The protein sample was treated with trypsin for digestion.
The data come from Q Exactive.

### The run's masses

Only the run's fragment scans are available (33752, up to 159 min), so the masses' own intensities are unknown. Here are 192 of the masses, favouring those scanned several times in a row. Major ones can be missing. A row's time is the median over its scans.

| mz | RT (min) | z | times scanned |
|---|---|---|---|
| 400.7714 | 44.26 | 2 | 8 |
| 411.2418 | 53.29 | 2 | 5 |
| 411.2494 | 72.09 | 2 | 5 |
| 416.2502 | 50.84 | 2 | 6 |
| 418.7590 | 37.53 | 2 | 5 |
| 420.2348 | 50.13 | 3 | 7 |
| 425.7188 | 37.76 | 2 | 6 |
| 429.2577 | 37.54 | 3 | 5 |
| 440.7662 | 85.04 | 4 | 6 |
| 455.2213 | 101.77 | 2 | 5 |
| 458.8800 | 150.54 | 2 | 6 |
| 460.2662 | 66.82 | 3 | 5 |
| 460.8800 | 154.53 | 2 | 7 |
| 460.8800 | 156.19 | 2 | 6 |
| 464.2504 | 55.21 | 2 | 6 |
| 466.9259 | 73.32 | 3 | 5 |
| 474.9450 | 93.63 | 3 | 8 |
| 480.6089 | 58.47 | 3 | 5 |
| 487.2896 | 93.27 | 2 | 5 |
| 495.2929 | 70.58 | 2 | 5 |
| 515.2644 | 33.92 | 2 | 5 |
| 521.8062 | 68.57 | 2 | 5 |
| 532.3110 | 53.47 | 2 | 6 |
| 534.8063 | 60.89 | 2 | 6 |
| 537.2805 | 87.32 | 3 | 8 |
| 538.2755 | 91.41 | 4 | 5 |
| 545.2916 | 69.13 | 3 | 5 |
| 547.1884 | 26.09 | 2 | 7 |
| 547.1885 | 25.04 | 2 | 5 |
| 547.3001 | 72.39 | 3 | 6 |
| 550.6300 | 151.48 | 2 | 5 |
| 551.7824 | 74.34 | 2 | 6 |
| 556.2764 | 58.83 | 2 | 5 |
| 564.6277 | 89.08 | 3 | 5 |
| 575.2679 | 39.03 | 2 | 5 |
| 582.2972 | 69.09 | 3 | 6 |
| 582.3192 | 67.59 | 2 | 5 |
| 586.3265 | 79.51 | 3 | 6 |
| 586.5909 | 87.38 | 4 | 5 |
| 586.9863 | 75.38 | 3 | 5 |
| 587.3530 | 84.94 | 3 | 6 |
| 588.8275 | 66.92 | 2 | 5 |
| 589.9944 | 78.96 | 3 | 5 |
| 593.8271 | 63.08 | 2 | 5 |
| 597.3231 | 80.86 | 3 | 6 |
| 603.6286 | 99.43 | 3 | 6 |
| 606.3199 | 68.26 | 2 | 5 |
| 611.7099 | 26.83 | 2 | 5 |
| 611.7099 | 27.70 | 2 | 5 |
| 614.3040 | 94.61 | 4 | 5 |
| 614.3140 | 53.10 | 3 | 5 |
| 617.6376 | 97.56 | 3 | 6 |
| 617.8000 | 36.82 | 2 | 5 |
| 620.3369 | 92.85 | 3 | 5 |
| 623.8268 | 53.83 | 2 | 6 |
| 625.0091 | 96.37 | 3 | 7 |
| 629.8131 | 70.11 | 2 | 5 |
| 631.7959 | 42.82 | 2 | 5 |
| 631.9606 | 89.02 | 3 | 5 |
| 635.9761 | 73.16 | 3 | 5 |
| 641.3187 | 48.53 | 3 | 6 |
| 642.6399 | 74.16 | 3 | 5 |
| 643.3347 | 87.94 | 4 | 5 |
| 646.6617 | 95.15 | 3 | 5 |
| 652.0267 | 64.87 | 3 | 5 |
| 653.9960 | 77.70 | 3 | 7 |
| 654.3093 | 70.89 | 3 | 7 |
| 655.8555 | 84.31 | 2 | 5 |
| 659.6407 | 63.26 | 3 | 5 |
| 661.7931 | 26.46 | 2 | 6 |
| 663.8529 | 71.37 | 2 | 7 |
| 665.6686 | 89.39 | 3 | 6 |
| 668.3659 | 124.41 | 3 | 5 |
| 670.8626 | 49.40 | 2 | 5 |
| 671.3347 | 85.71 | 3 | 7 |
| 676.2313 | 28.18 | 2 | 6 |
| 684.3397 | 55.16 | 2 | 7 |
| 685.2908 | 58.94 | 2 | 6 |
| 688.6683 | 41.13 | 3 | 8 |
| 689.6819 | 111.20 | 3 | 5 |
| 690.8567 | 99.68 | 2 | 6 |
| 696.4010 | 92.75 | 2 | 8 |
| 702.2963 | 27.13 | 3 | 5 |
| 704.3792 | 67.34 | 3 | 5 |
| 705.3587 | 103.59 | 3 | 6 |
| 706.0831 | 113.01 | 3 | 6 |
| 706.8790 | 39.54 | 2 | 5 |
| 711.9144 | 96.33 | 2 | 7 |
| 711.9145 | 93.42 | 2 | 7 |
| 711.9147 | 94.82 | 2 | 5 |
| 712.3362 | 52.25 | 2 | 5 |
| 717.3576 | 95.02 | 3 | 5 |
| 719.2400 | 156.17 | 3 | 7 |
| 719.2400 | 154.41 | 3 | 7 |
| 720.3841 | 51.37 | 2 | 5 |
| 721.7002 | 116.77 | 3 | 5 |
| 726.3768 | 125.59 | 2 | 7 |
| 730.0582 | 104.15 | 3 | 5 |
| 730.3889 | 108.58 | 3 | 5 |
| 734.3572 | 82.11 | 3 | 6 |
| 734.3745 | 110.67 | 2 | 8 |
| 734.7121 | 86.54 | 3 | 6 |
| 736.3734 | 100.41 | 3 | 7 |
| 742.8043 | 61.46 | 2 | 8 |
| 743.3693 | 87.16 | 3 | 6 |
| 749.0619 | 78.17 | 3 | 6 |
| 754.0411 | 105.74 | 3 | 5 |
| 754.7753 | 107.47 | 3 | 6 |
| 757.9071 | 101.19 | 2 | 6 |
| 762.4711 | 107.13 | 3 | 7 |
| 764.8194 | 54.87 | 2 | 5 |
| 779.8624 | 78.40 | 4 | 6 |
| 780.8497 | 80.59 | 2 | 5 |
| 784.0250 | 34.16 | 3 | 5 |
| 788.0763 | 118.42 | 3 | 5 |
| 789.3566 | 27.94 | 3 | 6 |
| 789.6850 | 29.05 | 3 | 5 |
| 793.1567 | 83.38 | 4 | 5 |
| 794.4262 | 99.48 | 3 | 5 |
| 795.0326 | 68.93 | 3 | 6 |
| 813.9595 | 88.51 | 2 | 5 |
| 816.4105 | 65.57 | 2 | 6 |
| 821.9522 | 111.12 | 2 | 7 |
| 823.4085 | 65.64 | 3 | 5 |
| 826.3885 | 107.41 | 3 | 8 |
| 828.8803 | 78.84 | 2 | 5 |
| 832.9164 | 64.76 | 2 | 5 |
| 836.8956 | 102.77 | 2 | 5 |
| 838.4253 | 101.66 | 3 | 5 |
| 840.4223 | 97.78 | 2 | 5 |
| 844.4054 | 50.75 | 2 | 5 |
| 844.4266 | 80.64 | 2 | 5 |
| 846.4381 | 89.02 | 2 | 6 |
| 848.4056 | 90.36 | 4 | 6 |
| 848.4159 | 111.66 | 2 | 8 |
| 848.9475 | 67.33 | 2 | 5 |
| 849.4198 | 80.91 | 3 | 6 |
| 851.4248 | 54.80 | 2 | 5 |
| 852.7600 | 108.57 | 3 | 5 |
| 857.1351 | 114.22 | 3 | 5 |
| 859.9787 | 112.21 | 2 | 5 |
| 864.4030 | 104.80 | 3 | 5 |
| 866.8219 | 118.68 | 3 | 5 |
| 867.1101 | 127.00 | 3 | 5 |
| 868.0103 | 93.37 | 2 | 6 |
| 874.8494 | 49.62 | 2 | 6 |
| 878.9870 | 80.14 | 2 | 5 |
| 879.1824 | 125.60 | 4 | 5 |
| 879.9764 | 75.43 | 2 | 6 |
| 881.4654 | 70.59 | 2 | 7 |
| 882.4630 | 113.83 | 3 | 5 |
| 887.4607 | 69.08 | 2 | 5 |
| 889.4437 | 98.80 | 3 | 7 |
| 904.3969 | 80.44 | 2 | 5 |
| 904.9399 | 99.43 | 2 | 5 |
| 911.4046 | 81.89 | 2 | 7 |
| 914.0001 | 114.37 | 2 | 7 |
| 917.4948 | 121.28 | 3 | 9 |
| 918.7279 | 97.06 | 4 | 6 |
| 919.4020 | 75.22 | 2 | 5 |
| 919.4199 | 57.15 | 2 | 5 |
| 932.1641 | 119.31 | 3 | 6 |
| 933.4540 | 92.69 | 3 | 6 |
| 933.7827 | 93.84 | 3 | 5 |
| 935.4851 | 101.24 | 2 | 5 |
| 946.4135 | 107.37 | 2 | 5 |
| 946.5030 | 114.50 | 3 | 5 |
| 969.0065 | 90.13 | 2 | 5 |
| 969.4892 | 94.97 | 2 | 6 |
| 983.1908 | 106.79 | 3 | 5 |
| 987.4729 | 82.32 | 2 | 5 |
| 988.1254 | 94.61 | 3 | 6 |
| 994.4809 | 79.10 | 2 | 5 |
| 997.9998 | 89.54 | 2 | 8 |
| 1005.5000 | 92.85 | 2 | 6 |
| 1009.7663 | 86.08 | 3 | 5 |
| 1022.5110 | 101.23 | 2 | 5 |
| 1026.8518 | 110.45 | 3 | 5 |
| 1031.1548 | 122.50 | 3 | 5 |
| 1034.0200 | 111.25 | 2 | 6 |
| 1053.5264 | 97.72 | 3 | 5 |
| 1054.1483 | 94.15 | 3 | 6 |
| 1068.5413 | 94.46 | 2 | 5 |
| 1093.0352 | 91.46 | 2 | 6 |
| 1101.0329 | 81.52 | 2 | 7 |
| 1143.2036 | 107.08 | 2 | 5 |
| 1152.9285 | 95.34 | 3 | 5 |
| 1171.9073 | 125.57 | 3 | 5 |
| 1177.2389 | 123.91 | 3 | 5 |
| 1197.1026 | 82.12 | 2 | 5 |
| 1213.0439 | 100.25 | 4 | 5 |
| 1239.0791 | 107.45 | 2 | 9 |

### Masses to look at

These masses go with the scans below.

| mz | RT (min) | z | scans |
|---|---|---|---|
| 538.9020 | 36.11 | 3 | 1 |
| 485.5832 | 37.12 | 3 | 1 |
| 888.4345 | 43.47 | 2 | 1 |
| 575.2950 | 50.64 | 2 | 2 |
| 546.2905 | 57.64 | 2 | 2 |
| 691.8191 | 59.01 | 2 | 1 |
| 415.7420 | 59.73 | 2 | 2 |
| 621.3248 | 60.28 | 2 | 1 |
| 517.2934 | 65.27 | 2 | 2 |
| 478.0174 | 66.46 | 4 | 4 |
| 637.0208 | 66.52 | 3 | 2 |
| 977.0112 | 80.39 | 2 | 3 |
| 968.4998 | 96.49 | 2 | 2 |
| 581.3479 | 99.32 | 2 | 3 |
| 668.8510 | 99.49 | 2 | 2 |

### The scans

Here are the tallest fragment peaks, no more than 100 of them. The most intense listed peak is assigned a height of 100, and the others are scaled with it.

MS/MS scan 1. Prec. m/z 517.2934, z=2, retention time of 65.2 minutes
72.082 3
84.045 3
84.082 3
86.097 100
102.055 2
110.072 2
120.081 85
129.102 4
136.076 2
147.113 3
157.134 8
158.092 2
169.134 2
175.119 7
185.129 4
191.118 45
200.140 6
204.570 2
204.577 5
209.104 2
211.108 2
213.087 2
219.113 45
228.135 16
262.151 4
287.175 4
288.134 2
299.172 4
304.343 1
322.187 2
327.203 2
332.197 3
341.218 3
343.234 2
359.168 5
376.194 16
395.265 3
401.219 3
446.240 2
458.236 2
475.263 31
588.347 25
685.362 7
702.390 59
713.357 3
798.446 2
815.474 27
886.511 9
Matched peaks: {"y1 +R": 175.119, "y6": 588.347, "y7 +N": 702.390, "y8 +L": 815.474, "y9 +A": 886.511, "b2 +FA": 219.113, "b3 +L": 332.197, "b4 +N": 446.240, "y1-NH3": 158.092, "y7-NH3": 685.362, "y8-NH3": 798.446, "a2": 191.118, "int(AL-CO)": 157.134, "int(AL)": 185.129, "int(LN-CO)": 200.140, "int(LN)": 228.135, "int(ALN)": 299.172, "imm. V": 72.082, "imm. L/I": 86.097, "imm. F": 120.081}
Leading candidate: FALNASGVVR
Probability: 85%

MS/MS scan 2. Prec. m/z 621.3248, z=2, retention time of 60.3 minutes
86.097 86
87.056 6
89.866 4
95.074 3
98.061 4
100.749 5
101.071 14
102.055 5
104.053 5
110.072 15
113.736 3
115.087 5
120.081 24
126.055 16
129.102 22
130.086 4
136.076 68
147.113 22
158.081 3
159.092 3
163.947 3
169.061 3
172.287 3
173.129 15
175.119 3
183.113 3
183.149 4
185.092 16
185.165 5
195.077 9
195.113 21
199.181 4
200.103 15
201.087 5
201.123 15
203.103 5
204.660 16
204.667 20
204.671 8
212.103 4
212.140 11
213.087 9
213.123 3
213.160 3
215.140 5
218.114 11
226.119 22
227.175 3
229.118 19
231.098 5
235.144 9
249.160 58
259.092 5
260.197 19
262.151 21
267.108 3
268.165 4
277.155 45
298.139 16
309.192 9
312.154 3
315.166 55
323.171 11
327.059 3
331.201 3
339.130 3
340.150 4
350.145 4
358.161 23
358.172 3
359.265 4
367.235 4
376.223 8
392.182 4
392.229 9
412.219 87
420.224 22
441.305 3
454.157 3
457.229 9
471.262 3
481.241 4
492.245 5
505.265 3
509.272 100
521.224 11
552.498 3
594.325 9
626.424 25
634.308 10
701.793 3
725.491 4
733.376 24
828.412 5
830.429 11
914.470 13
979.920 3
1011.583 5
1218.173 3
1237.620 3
Matched peaks: {"y2 +QA": 218.114, "y3 +P": 315.166, "y4 +P": 412.219, "y5 +P": 509.272, "b2 +IY": 277.155, "b3 +V": 376.223, "b4 +E": 505.265, "b5 +E": 634.308, "b6 +V": 733.376, "b7 +P": 830.429, "y2-H2O": 200.103, "y2-NH3": 201.087, "y3-NH3": 298.139, "y5-NH3": 492.245, "a2": 249.160, "int(PP)": 195.113, "int(VE-CO)": 201.123, "int(PQ)": 226.119, "int(VE)": 229.118, "int(EE-CO)": 231.098, "int(EE)": 259.092, "int(PPQ)": 323.171, "int(VEE-H2O)": 340.150, "int(VEE)": 358.161, "int(YVE)": 392.182, "int(PPPQ)": 420.224, "int(VEEV)": 457.229, "int(YVEE)": 521.224, "imm. L/I": 86.097, "imm. Q": 101.071, "imm. E": 102.055, "imm. Y": 136.076}
Leading candidate: IYVEEVPPPQA
Probability: 99%

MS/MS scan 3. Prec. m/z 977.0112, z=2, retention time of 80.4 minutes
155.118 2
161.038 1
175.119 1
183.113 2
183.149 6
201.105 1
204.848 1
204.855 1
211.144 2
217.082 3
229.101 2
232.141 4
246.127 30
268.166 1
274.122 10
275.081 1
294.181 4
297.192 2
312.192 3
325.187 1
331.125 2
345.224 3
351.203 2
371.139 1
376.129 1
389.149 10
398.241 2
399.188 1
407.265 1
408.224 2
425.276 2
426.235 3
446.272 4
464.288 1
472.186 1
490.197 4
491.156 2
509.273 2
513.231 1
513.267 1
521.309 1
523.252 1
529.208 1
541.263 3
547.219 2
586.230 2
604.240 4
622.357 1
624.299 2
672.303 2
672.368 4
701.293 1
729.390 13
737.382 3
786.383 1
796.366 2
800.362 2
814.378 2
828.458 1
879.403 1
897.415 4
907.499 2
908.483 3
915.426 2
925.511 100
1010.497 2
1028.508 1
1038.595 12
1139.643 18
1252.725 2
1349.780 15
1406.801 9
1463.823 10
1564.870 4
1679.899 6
Matched peaks: {"y1 +R": 175.119, "y2 +G": 232.141, "y3 +L": 345.224, "y4 +T": 446.272, "y6 +PE": 672.368, "y7 +G": 729.390, "y8 +V": 828.458, "y9 +P": 925.511, "y10 +I": 1038.595, "y11 +T": 1139.643, "y12 +I": 1252.725, "y13 +P": 1349.780, "y14 +G": 1406.801, "y15 +G": 1463.823, "y16 +T": 1564.870, "y17 +D": 1679.899, "b2 +C[Carbamidomethyl]I": 274.122, "b3 +D": 389.149, "b4 +T": 490.197, "b5 +G": 547.219, "b6 +G": 604.240, "b7 +P": 701.293, "b8 +I": 814.378, "b9 +T": 915.426, "b10 +I": 1028.508, "y9-H2O": 907.499, "y9-NH3": 908.483, "b3-H2O": 371.139, "b4-H2O": 472.186, "b5-H2O": 529.208, "b6-H2O": 586.230, "b8-H2O": 796.366, "b9-H2O": 897.415, "b10-H2O": 1010.497, "a2": 246.127, "a8": 786.383, "int(PI-CO)": 183.149, "int(PI)": 211.144, "int(DT)": 217.082, "int(GPI)": 268.166, "int(PIT-H2O)": 294.181, "int(PIT)": 312.192, "int(GGPI)": 325.187, "int(DTGG)": 331.125, "int(PVGP)": 351.203, "int(PITI)": 425.276}
Leading candidate: C[Carbamidomethyl]IDTGGPITIPVGPETLGR
Probability: 99%

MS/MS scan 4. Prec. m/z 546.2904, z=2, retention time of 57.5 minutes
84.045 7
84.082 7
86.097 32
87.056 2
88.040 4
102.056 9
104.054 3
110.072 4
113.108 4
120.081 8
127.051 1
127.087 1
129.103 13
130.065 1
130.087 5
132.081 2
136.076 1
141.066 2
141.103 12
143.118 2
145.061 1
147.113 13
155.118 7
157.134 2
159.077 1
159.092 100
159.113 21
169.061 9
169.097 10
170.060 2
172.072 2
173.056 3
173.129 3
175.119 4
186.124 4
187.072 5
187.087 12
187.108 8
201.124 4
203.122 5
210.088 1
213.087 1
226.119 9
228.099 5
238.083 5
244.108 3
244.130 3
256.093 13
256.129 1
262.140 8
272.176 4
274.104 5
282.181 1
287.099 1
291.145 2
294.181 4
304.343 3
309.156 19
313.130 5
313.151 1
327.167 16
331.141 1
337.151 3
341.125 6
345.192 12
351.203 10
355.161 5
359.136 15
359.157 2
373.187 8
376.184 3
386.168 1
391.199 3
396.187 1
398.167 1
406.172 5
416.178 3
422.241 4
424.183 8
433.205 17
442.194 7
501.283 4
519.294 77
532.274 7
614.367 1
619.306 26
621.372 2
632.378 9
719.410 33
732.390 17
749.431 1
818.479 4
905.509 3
Matched peaks: {"y1 +K": 147.113, "y2 +F": 294.181, "y3 +G": 351.203, "y4 +A": 422.241, "y5 +P": 519.294, "y6 +I": 632.378, "y7 +S": 719.410, "y8 +V": 818.479, "y9 +S": 905.509, "b2 +EG": 187.072, "b3 +S": 274.104, "y1-H2O": 129.103, "y1-NH3": 130.087, "b2-H2O": 169.061, "b3-H2O": 256.093, "b4-H2O": 355.161, "b5-H2O": 442.194, "a1": 102.056, "a2": 159.077, "int(PAG)": 226.119, "int(GSV)": 244.130, "int(IPA)": 282.181, "int(PAGF)": 373.187, "imm. E-H2O": 84.045, "imm. K-NH3": 84.082, "imm. L/I": 86.097, "imm. F": 120.081}
Leading candidate: EGSVSIPAGFK
Probability: 99%

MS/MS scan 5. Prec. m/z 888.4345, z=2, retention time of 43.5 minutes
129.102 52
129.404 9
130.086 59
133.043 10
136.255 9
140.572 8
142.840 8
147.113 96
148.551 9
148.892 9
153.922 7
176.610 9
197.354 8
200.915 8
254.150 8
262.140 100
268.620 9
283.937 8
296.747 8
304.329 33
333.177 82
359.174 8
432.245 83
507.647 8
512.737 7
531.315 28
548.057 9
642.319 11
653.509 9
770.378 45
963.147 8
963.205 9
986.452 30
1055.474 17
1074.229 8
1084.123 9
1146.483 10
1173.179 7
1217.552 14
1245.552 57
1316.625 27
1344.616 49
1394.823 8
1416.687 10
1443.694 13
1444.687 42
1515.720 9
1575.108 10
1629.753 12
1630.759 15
Matched peaks: {"y1 +K": 147.113, "y2 +D": 262.140, "y3 +A": 333.177, "y4 +V": 432.245, "y5 +V": 531.315, "b5": 642.319, "b6 +Q": 770.378, "b8 +SE": 986.452, "b9 +C[Carbamidomethyl]": 1146.483, "b10 +V": 1245.552, "b11 +V": 1344.616, "b12 +V": 1443.694, "b14 +AD": 1629.753, "y1-H2O": 129.102, "y1-NH3": 130.086, "a10": 1217.552, "a11": 1316.625, "int(C[Carbamidomethyl]VV)": 359.174, "imm. C(cam)": 133.043, "b14 isotope": 1630.759}
Leading candidate: RNEELQSEC[Carbamidomethyl]VVVADK
Probability: 99%

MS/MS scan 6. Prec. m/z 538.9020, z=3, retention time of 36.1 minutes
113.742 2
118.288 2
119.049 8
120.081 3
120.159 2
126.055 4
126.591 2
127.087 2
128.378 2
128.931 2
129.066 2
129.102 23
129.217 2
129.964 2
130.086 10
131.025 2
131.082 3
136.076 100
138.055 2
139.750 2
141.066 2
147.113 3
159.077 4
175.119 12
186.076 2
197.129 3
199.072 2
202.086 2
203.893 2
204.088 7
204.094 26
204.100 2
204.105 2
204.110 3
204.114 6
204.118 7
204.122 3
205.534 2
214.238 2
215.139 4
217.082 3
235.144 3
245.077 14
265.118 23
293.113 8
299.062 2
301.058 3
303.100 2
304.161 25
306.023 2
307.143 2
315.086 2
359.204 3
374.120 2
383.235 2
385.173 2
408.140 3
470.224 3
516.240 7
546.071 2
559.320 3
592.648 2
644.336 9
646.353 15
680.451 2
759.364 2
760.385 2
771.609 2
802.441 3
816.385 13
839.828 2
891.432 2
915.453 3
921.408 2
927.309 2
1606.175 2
Matched peaks: {"y1 +R": 175.119, "y2 +E": 304.161, "y4 +PD": 516.240, "y5 +K": 644.336, "y6 +D": 759.364, "y7 +G": 816.385, "y8 +V": 915.453, "b2 +YE": 293.113, "b3 +D": 408.140, "a2": 265.118, "int(ED-CO)": 217.082, "int(ED)": 245.077, "int(EDE)": 374.120, "int(KPDE)": 470.224, "imm. Y": 136.076}
Leading candidate: YEDEYVGDKPDER
Probability: 99%

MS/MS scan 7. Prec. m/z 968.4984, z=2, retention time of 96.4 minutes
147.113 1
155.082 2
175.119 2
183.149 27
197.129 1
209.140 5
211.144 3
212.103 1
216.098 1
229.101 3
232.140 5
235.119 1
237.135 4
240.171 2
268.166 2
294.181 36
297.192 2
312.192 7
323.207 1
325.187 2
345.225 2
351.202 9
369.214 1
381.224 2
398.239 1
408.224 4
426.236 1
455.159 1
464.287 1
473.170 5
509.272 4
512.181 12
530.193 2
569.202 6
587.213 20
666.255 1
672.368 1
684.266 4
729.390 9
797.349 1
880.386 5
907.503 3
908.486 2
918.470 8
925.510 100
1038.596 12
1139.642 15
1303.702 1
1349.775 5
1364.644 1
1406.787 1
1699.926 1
Against scan 3, this peptide measures about 17.03 Da lighter. Recurring here: that scan's y2, y3, y6, y7, y9, y10, y11 and y13. Shifted by that mass: that scan's b4 to 473.170, b5 to 530.193, b6 to 587.213, b7 to 684.266, b8 to 797.349.
Matched peaks: {"y1 +R": 175.119, "y2 +G": 232.140, "y3 +L": 345.225, "y6 +PET": 672.368, "y7 +G": 729.390, "y9 +PV": 925.510, "y10 +I": 1038.596, "y11 +T": 1139.642, "y13 +PI": 1349.775, "b4": 473.170, "b5 +G": 530.193, "b6 +G": 587.213, "b7 +P": 684.266, "b8 +I": 797.349, "y9-H2O": 907.503, "y9-NH3": 908.486, "b4-H2O": 455.159, "b5-H2O": 512.181, "b6-H2O": 569.202, "b7-H2O": 666.255, "b9-H2O": 880.386, "a2": 229.101, "int(GP)": 155.082, "int(PI-CO)": 183.149, "int(PV)": 197.129, "int(PI)": 211.144, "int(GGP)": 212.103, "int(TGG)": 216.098, "int(GPI)": 268.166, "int(PIT-H2O)": 294.181, "int(PIT)": 312.192, "int(GGPI)": 325.187, "int(PVGP)": 351.202, "int(GPIT)": 369.214}
Leading candidate: C[Pyro-carbamidomethyl]IDTGGPITIPVGPETLGR
Probability: 70%

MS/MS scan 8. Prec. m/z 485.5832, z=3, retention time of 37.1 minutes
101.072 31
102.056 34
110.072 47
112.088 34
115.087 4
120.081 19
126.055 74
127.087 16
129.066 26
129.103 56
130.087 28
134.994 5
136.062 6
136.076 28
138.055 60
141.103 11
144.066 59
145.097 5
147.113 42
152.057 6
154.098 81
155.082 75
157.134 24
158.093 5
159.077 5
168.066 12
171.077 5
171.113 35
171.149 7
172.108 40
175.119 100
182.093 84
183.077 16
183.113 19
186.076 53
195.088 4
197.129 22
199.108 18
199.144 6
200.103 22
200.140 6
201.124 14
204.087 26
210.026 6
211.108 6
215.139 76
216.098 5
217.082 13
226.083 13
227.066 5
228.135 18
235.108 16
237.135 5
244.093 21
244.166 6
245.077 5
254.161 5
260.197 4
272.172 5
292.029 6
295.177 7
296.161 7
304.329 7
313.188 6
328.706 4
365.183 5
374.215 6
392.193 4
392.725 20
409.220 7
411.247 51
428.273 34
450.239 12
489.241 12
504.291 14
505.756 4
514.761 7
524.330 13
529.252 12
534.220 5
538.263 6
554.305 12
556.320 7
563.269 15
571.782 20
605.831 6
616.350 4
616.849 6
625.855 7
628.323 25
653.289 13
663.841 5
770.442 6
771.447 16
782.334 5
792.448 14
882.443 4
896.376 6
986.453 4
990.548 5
Matched peaks: {"y1 +R": 175.119, "y3 +PR": 428.273, "y6 2+ +ENL": 392.725, "y7 2+ +D": 450.239, "y8 2+ +E": 514.761, "y9 2+ +N": 571.782, "y10 2+ +L": 628.323, "y11 2+ +A": 663.841, "b2 +QA": 200.103, "b3 +L": 313.188, "y1-NH3": 158.093, "y3-NH3": 411.247, "y4-NH3": 524.330, "y7-NH3": 882.443, "y8-H2O 2+": 505.756, "y9-NH3 2+": 563.269, "b2-H2O": 182.093, "b2-NH3": 183.077, "b3-H2O": 295.177, "b3-NH3": 296.161, "b4-H2O": 409.220, "b5-H2O": 538.263, "b6-H2O": 653.289, "b7-H2O": 782.334, "b8-H2O": 896.376, "a1": 101.072, "a2": 172.108, "imm. E": 102.056, "imm. R-NH3": 112.088}
Leading candidate: QALNEDENLPRR
Probability: 99%

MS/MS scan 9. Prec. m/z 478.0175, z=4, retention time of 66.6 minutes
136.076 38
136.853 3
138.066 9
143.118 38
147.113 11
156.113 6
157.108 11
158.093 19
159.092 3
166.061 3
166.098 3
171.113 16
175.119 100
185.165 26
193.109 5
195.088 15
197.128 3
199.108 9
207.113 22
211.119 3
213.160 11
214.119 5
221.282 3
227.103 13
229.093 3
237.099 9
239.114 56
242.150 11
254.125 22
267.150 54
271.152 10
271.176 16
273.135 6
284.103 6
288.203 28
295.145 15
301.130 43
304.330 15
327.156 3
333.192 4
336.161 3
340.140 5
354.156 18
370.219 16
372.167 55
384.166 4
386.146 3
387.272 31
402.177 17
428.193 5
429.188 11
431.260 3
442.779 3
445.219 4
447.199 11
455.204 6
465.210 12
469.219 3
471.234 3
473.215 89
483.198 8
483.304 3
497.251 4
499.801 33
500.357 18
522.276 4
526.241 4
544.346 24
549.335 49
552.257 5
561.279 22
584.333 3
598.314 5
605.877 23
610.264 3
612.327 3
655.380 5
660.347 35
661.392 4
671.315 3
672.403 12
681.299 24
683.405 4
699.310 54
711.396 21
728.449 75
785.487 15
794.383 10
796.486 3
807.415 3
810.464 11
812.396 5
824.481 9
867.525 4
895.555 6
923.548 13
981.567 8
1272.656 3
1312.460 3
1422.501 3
Matched peaks: {"y1 +R": 175.119, "y2 +L": 288.203, "y3 +V": 387.272, "y4 +L": 500.357, "y6 +PM": 728.449, "y7 2+ +R": 442.779, "y8 2+ +N": 499.801, "y9 2+ +V": 549.335, "y10 2+ +I": 605.877, "b3 +AYH": 372.167, "b4 +T": 473.215, "b6 +PE": 699.310, "b7 +I": 812.396, "y1-H2O": 157.108, "y1-NH3": 158.093, "y2-NH3": 271.176, "y7-NH3": 867.525, "y8-NH3": 981.567, "y11-H2O 2+": 661.392, "b3-H2O": 354.156, "b4-H2O": 455.204, "b5-H2O": 552.257, "b6-H2O": 681.299, "b7-H2O": 794.383, "a2": 207.113, "a4": 445.219, "a6": 671.315, "int(TP-CO)": 171.113, "int(IV-CO)": 185.165, "int(TP)": 199.108, "int(HT-CO)": 211.119, "int(IV)": 213.160, "int(VN)": 214.119, "int(PE)": 227.103, "int(HT)": 239.114, "int(NR)": 271.152, "int(YH-CO)": 273.135, "int(YH)": 301.130, "int(VNR)": 370.219, "int(YHT-H2O)": 384.166, "int(YHT)": 402.177, "int(HTPE)": 465.210, "int(IVNR)": 483.304, "imm. Y": 136.076}
Leading candidate: AYHTPEIVNRPMLVLR
Probability: 99%

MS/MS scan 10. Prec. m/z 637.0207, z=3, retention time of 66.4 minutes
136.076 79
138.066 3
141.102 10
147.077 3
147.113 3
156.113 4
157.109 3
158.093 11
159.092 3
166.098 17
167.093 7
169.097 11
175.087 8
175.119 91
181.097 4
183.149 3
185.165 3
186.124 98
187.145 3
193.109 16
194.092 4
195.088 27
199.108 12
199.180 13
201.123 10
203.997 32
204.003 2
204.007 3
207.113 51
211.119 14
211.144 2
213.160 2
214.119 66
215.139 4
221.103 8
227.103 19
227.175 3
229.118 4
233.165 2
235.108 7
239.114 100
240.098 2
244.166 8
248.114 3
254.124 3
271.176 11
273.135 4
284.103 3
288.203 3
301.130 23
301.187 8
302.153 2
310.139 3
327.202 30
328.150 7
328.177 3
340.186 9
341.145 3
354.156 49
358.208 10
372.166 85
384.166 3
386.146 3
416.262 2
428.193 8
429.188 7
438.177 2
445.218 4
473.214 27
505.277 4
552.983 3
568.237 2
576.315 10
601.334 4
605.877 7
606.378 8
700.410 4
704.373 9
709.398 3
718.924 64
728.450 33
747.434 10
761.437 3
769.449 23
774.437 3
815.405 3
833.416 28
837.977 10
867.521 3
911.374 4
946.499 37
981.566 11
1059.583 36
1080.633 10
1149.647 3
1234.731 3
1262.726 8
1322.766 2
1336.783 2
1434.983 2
The same neutral mass as scan 9, in a different charge state and at about the same time. Recurring here: that scan's b3, b4, y1, y2, y6 and y10 2+.
Matched peaks: {"y1 +R": 175.119, "y2 +L": 288.203, "y6": 728.450, "y10 2+": 605.877, "y12 2+ +PE": 718.924, "y13 2+ +T": 769.449, "y14 2+ +H": 837.977, "b2 +AY": 235.108, "b3 +H": 372.166, "b4 +T": 473.214, "y1-H2O": 157.109, "y1-NH3": 158.093, "y2-NH3": 271.176, "y7-NH3": 867.521, "y8-NH3": 981.566, "y9-NH3": 1080.633, "y11-NH3": 1322.766, "b3-H2O": 354.156, "a2": 207.113, "a4": 445.218, "int(TPE-H2O)": 310.139, "int(TPE)": 328.150, "int(PEI)": 340.186, "int(PEIVNR)": 709.398, "imm. Y": 136.076, "y10 2+ isotope": 606.378}
Leading candidate: AYHTPEIVNRPMLVLR
Probability: 90%
Likely also present: NVIIEQAFGGPK (2+), giving y1 147.113, b2 214.119, y2 244.166, y3 301.187, b3 327.202, y4 358.208, y5 505.277, y6 576.315, y7 704.373, y8 833.416, y9 946.499, y10 1059.583

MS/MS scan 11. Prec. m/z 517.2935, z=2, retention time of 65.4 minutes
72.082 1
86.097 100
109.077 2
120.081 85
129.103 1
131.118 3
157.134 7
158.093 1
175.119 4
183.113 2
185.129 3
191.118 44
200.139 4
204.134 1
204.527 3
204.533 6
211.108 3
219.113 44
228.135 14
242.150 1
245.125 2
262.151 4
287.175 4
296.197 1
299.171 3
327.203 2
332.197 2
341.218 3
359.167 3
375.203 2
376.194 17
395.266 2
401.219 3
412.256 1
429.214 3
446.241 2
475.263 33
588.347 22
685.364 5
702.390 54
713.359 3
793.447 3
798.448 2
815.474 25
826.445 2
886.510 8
Same precursor as scan 1 and at about the same time. Shared peaks include scan 1's b2, b3, b4, y1, y6, y7, y8 and y9.
Matched peaks: {"y1 +R": 175.119, "y6": 588.347, "y7 +N": 702.390, "y8 +L": 815.474, "y9 +A": 886.510, "b2 +FA": 219.113, "b3 +L": 332.197, "b4 +N": 446.241, "y1-NH3": 158.093, "y7-NH3": 685.364, "y8-NH3": 798.448, "b4-NH3": 429.214, "a2": 191.118, "int(AL-CO)": 157.134, "int(AL)": 185.129, "int(LN-CO)": 200.139, "int(LN)": 228.135, "int(ALN)": 299.171, "imm. V": 72.082, "imm. L/I": 86.097, "imm. F": 120.081}
Leading candidate: FALNASGVVR
Probability: 90%

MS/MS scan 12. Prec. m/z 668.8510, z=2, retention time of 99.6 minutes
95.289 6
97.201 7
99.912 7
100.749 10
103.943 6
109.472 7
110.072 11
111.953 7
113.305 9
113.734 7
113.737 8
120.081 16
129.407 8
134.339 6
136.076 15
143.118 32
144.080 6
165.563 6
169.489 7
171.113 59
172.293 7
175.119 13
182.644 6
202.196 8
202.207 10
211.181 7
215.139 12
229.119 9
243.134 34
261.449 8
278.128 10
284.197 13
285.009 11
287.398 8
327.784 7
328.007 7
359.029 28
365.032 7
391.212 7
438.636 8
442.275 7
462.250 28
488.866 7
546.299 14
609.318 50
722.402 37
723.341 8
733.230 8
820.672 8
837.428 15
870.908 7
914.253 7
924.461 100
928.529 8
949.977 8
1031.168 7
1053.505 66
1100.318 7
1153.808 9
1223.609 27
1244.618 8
Matched peaks: {"y1 +R": 175.119, "y2 +C": 278.128, "y3 +L": 391.212, "y4 +A": 462.250, "y5 +F": 609.318, "y6 +L": 722.402, "y7 +D": 837.428, "y8 +S": 924.461, "y9 +E": 1053.505, "y11 +GL": 1223.609, "b2 +LG": 171.113, "b3 +L": 284.197, "a2": 143.118, "int(LE-CO)": 215.139, "int(DL)": 229.119, "int(LE)": 243.134, "imm. F": 120.081}
Leading candidate: LGLESDLFALCR
Probability: 99%

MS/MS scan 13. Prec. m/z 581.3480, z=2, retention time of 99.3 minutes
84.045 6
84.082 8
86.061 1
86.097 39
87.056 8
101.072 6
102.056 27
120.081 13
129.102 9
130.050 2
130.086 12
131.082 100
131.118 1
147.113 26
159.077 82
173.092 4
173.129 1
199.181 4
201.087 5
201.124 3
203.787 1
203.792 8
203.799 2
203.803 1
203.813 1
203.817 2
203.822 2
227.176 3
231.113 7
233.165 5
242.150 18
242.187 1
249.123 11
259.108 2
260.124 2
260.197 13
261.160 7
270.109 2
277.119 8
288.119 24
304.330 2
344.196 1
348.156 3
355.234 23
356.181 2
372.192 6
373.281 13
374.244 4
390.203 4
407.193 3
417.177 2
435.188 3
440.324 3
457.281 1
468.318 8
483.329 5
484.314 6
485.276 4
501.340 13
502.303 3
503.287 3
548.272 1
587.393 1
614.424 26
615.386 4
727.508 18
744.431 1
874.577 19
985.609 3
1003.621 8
Matched peaks: {"y1 +K": 147.113, "y2 +L": 260.197, "y3 +L": 373.281, "y4 +Q": 501.340, "y5 +L": 614.424, "y6 +L": 727.508, "y7 +F": 874.577, "y8 +E": 1003.621, "b2 +SA": 159.077, "b3 +E": 288.119, "b4 +F": 435.188, "b5 +L": 548.272, "y1-H2O": 129.102, "y1-NH3": 130.086, "y2-H2O": 242.187, "y4-H2O": 483.329, "y4-NH3": 484.314, "y8-H2O": 985.609, "b3-H2O": 270.109, "b4-H2O": 417.177, "a2": 131.082, "a3": 260.124, "a4": 407.193, "int(AE-CO)": 173.092, "int(LL-CO)": 199.181, "int(AE)": 201.087, "int(LL)": 227.176, "int(FL-CO)": 233.165, "int(LQ)": 242.150, "int(EF-CO)": 249.123, "int(EF-H2O)": 259.108, "int(FL)": 261.160, "int(EF)": 277.119, "int(AEF)": 348.156, "int(LLQ)": 355.234, "int(EFL-H2O)": 372.192, "int(FLL)": 374.244, "int(EFL)": 390.203, "int(LLQL)": 468.318, "int(FLLQ)": 502.303, "int(EFLL)": 503.287, "imm. E-H2O": 84.045, "imm. K-NH3": 84.082, "imm. L/I": 86.097, "imm. Q": 101.072, "imm. E": 102.056, "imm. F": 120.081}
Leading candidate: SAEFLLQLLK
Probability: 99%

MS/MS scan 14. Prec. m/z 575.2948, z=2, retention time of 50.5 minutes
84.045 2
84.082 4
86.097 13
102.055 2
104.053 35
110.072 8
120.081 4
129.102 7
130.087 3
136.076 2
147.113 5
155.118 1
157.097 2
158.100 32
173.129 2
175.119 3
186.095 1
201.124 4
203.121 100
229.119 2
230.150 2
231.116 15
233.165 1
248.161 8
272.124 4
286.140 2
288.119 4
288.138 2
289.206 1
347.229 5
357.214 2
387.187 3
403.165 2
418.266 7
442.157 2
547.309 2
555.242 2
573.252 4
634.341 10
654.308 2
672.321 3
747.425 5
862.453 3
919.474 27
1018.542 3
Matched peaks: {"y1 +K": 147.113, "y2 +T": 248.161, "y3 +V": 347.229, "y4 +A": 418.266, "y5 +E": 547.309, "y6 +S": 634.341, "y7 +I": 747.425, "y8 +D": 862.453, "y9 +G": 919.474, "y10 +V": 1018.542, "b2 +MV": 231.116, "b3 +G": 288.138, "b4 +D": 403.165, "y1-H2O": 129.102, "y1-NH3": 130.087, "y2-H2O": 230.150, "a2": 203.121, "int(VG)": 157.097, "int(IS-CO)": 173.129, "int(IS)": 201.124, "int(DI)": 229.119, "int(VGD)": 272.124, "int(GDI)": 286.140, "int(SEA)": 288.119, "int(SEAV)": 387.187, "imm. E-H2O": 84.045, "imm. K-NH3": 84.082, "imm. L/I": 86.097, "imm. E": 102.055, "imm. M": 104.053}
Leading candidate: MVGDISEAVTK
Probability: 99%

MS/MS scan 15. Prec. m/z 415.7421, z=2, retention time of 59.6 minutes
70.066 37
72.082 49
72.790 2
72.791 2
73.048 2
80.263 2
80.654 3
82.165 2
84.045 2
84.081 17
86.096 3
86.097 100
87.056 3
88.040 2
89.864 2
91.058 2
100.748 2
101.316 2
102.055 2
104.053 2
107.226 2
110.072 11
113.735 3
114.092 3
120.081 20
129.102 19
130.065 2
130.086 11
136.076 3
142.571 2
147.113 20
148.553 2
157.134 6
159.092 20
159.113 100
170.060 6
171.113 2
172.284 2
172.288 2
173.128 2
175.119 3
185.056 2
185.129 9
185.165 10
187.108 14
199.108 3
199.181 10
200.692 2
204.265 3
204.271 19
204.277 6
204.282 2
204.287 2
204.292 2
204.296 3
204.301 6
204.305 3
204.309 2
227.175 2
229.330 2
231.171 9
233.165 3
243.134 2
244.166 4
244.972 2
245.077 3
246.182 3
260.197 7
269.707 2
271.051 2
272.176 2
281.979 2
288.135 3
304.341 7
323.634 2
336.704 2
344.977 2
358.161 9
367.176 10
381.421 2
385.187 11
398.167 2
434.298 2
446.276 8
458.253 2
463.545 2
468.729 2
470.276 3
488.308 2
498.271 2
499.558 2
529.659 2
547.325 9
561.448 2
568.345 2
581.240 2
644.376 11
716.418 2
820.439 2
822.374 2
Matched peaks: {"y1 +K": 147.113, "y2 +I": 260.197, "y3 +W": 446.276, "y4 +T": 547.325, "y5 +P": 644.376, "b2 +VS": 187.108, "y1-H2O": 129.102, "y1-NH3": 130.086, "a2": 159.113, "int(PT-CO)": 171.113, "int(PT)": 199.108, "int(TW)": 288.135, "int(PTW-H2O)": 367.176, "int(PTW)": 385.187, "int(PTWI)": 498.271, "imm. P": 70.066, "imm. V": 72.082, "imm. K-NH3": 84.081, "imm. L/I": 86.097, "imm. W": 159.092}
Leading candidate: VSPTWIK
Probability: 70%

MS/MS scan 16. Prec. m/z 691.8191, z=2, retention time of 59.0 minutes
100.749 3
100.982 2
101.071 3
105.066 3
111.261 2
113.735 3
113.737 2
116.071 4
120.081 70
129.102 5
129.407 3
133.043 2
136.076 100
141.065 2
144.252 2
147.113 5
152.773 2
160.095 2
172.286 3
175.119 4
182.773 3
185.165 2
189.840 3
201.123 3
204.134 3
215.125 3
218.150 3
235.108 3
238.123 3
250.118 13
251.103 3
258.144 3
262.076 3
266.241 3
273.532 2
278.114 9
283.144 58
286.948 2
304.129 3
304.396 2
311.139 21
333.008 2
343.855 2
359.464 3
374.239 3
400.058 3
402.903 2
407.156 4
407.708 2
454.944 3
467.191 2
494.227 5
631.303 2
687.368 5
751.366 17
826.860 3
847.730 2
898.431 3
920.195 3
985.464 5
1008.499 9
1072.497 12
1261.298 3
Matched peaks: {"y1 +K": 147.113, "y2 +A": 218.150, "y4 +M[Oxidation]E": 494.227, "y7 +GTV": 751.366, "y8 +F": 898.431, "y9 +S": 985.464, "y10 +S": 1072.497, "b2 +YF": 311.139, "y1-H2O": 129.102, "y2-NH3": 201.123, "y7-CH4SO": 687.368, "y10-CH4SO": 1008.499, "b4-H2O": 467.191, "a2": 283.144, "int(FS)": 235.108, "int(GTV)": 258.144, "imm. F": 120.081, "imm. Y": 136.076}
Leading candidate: YFSSFGTVM[Oxidation]EAK
Probability: 99%

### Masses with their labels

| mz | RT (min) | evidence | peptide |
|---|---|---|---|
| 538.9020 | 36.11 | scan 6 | YEDEYVGDKPDER |
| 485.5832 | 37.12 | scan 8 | QALNEDENLPRR |
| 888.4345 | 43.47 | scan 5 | RNEELQSEC[Carbamidomethyl]VVVADK |
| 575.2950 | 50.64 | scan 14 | MVGDISEAVTK |
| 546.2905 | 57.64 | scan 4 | EGSVSIPAGFK |
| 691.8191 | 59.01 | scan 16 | YFSSFGTVM[Oxidation]EAK |
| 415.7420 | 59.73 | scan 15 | VSPTWIK (uncertain) |
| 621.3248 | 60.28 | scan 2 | IYVEEVPPPQA |
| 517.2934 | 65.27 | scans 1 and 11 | FALNASGVVR |
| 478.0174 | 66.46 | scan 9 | AYHTPEIVNRPMLVLR |
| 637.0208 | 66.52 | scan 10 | AYHTPEIVNRPMLVLR |
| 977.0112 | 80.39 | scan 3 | C[Carbamidomethyl]IDTGGPITIPVGPETLGR |
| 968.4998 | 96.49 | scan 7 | C[Pyro-carbamidomethyl]IDTGGPITIPVGPETLGR (uncertain) |
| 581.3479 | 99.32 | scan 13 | SAEFLLQLLK |
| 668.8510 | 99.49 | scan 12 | LGLESDLFALCR |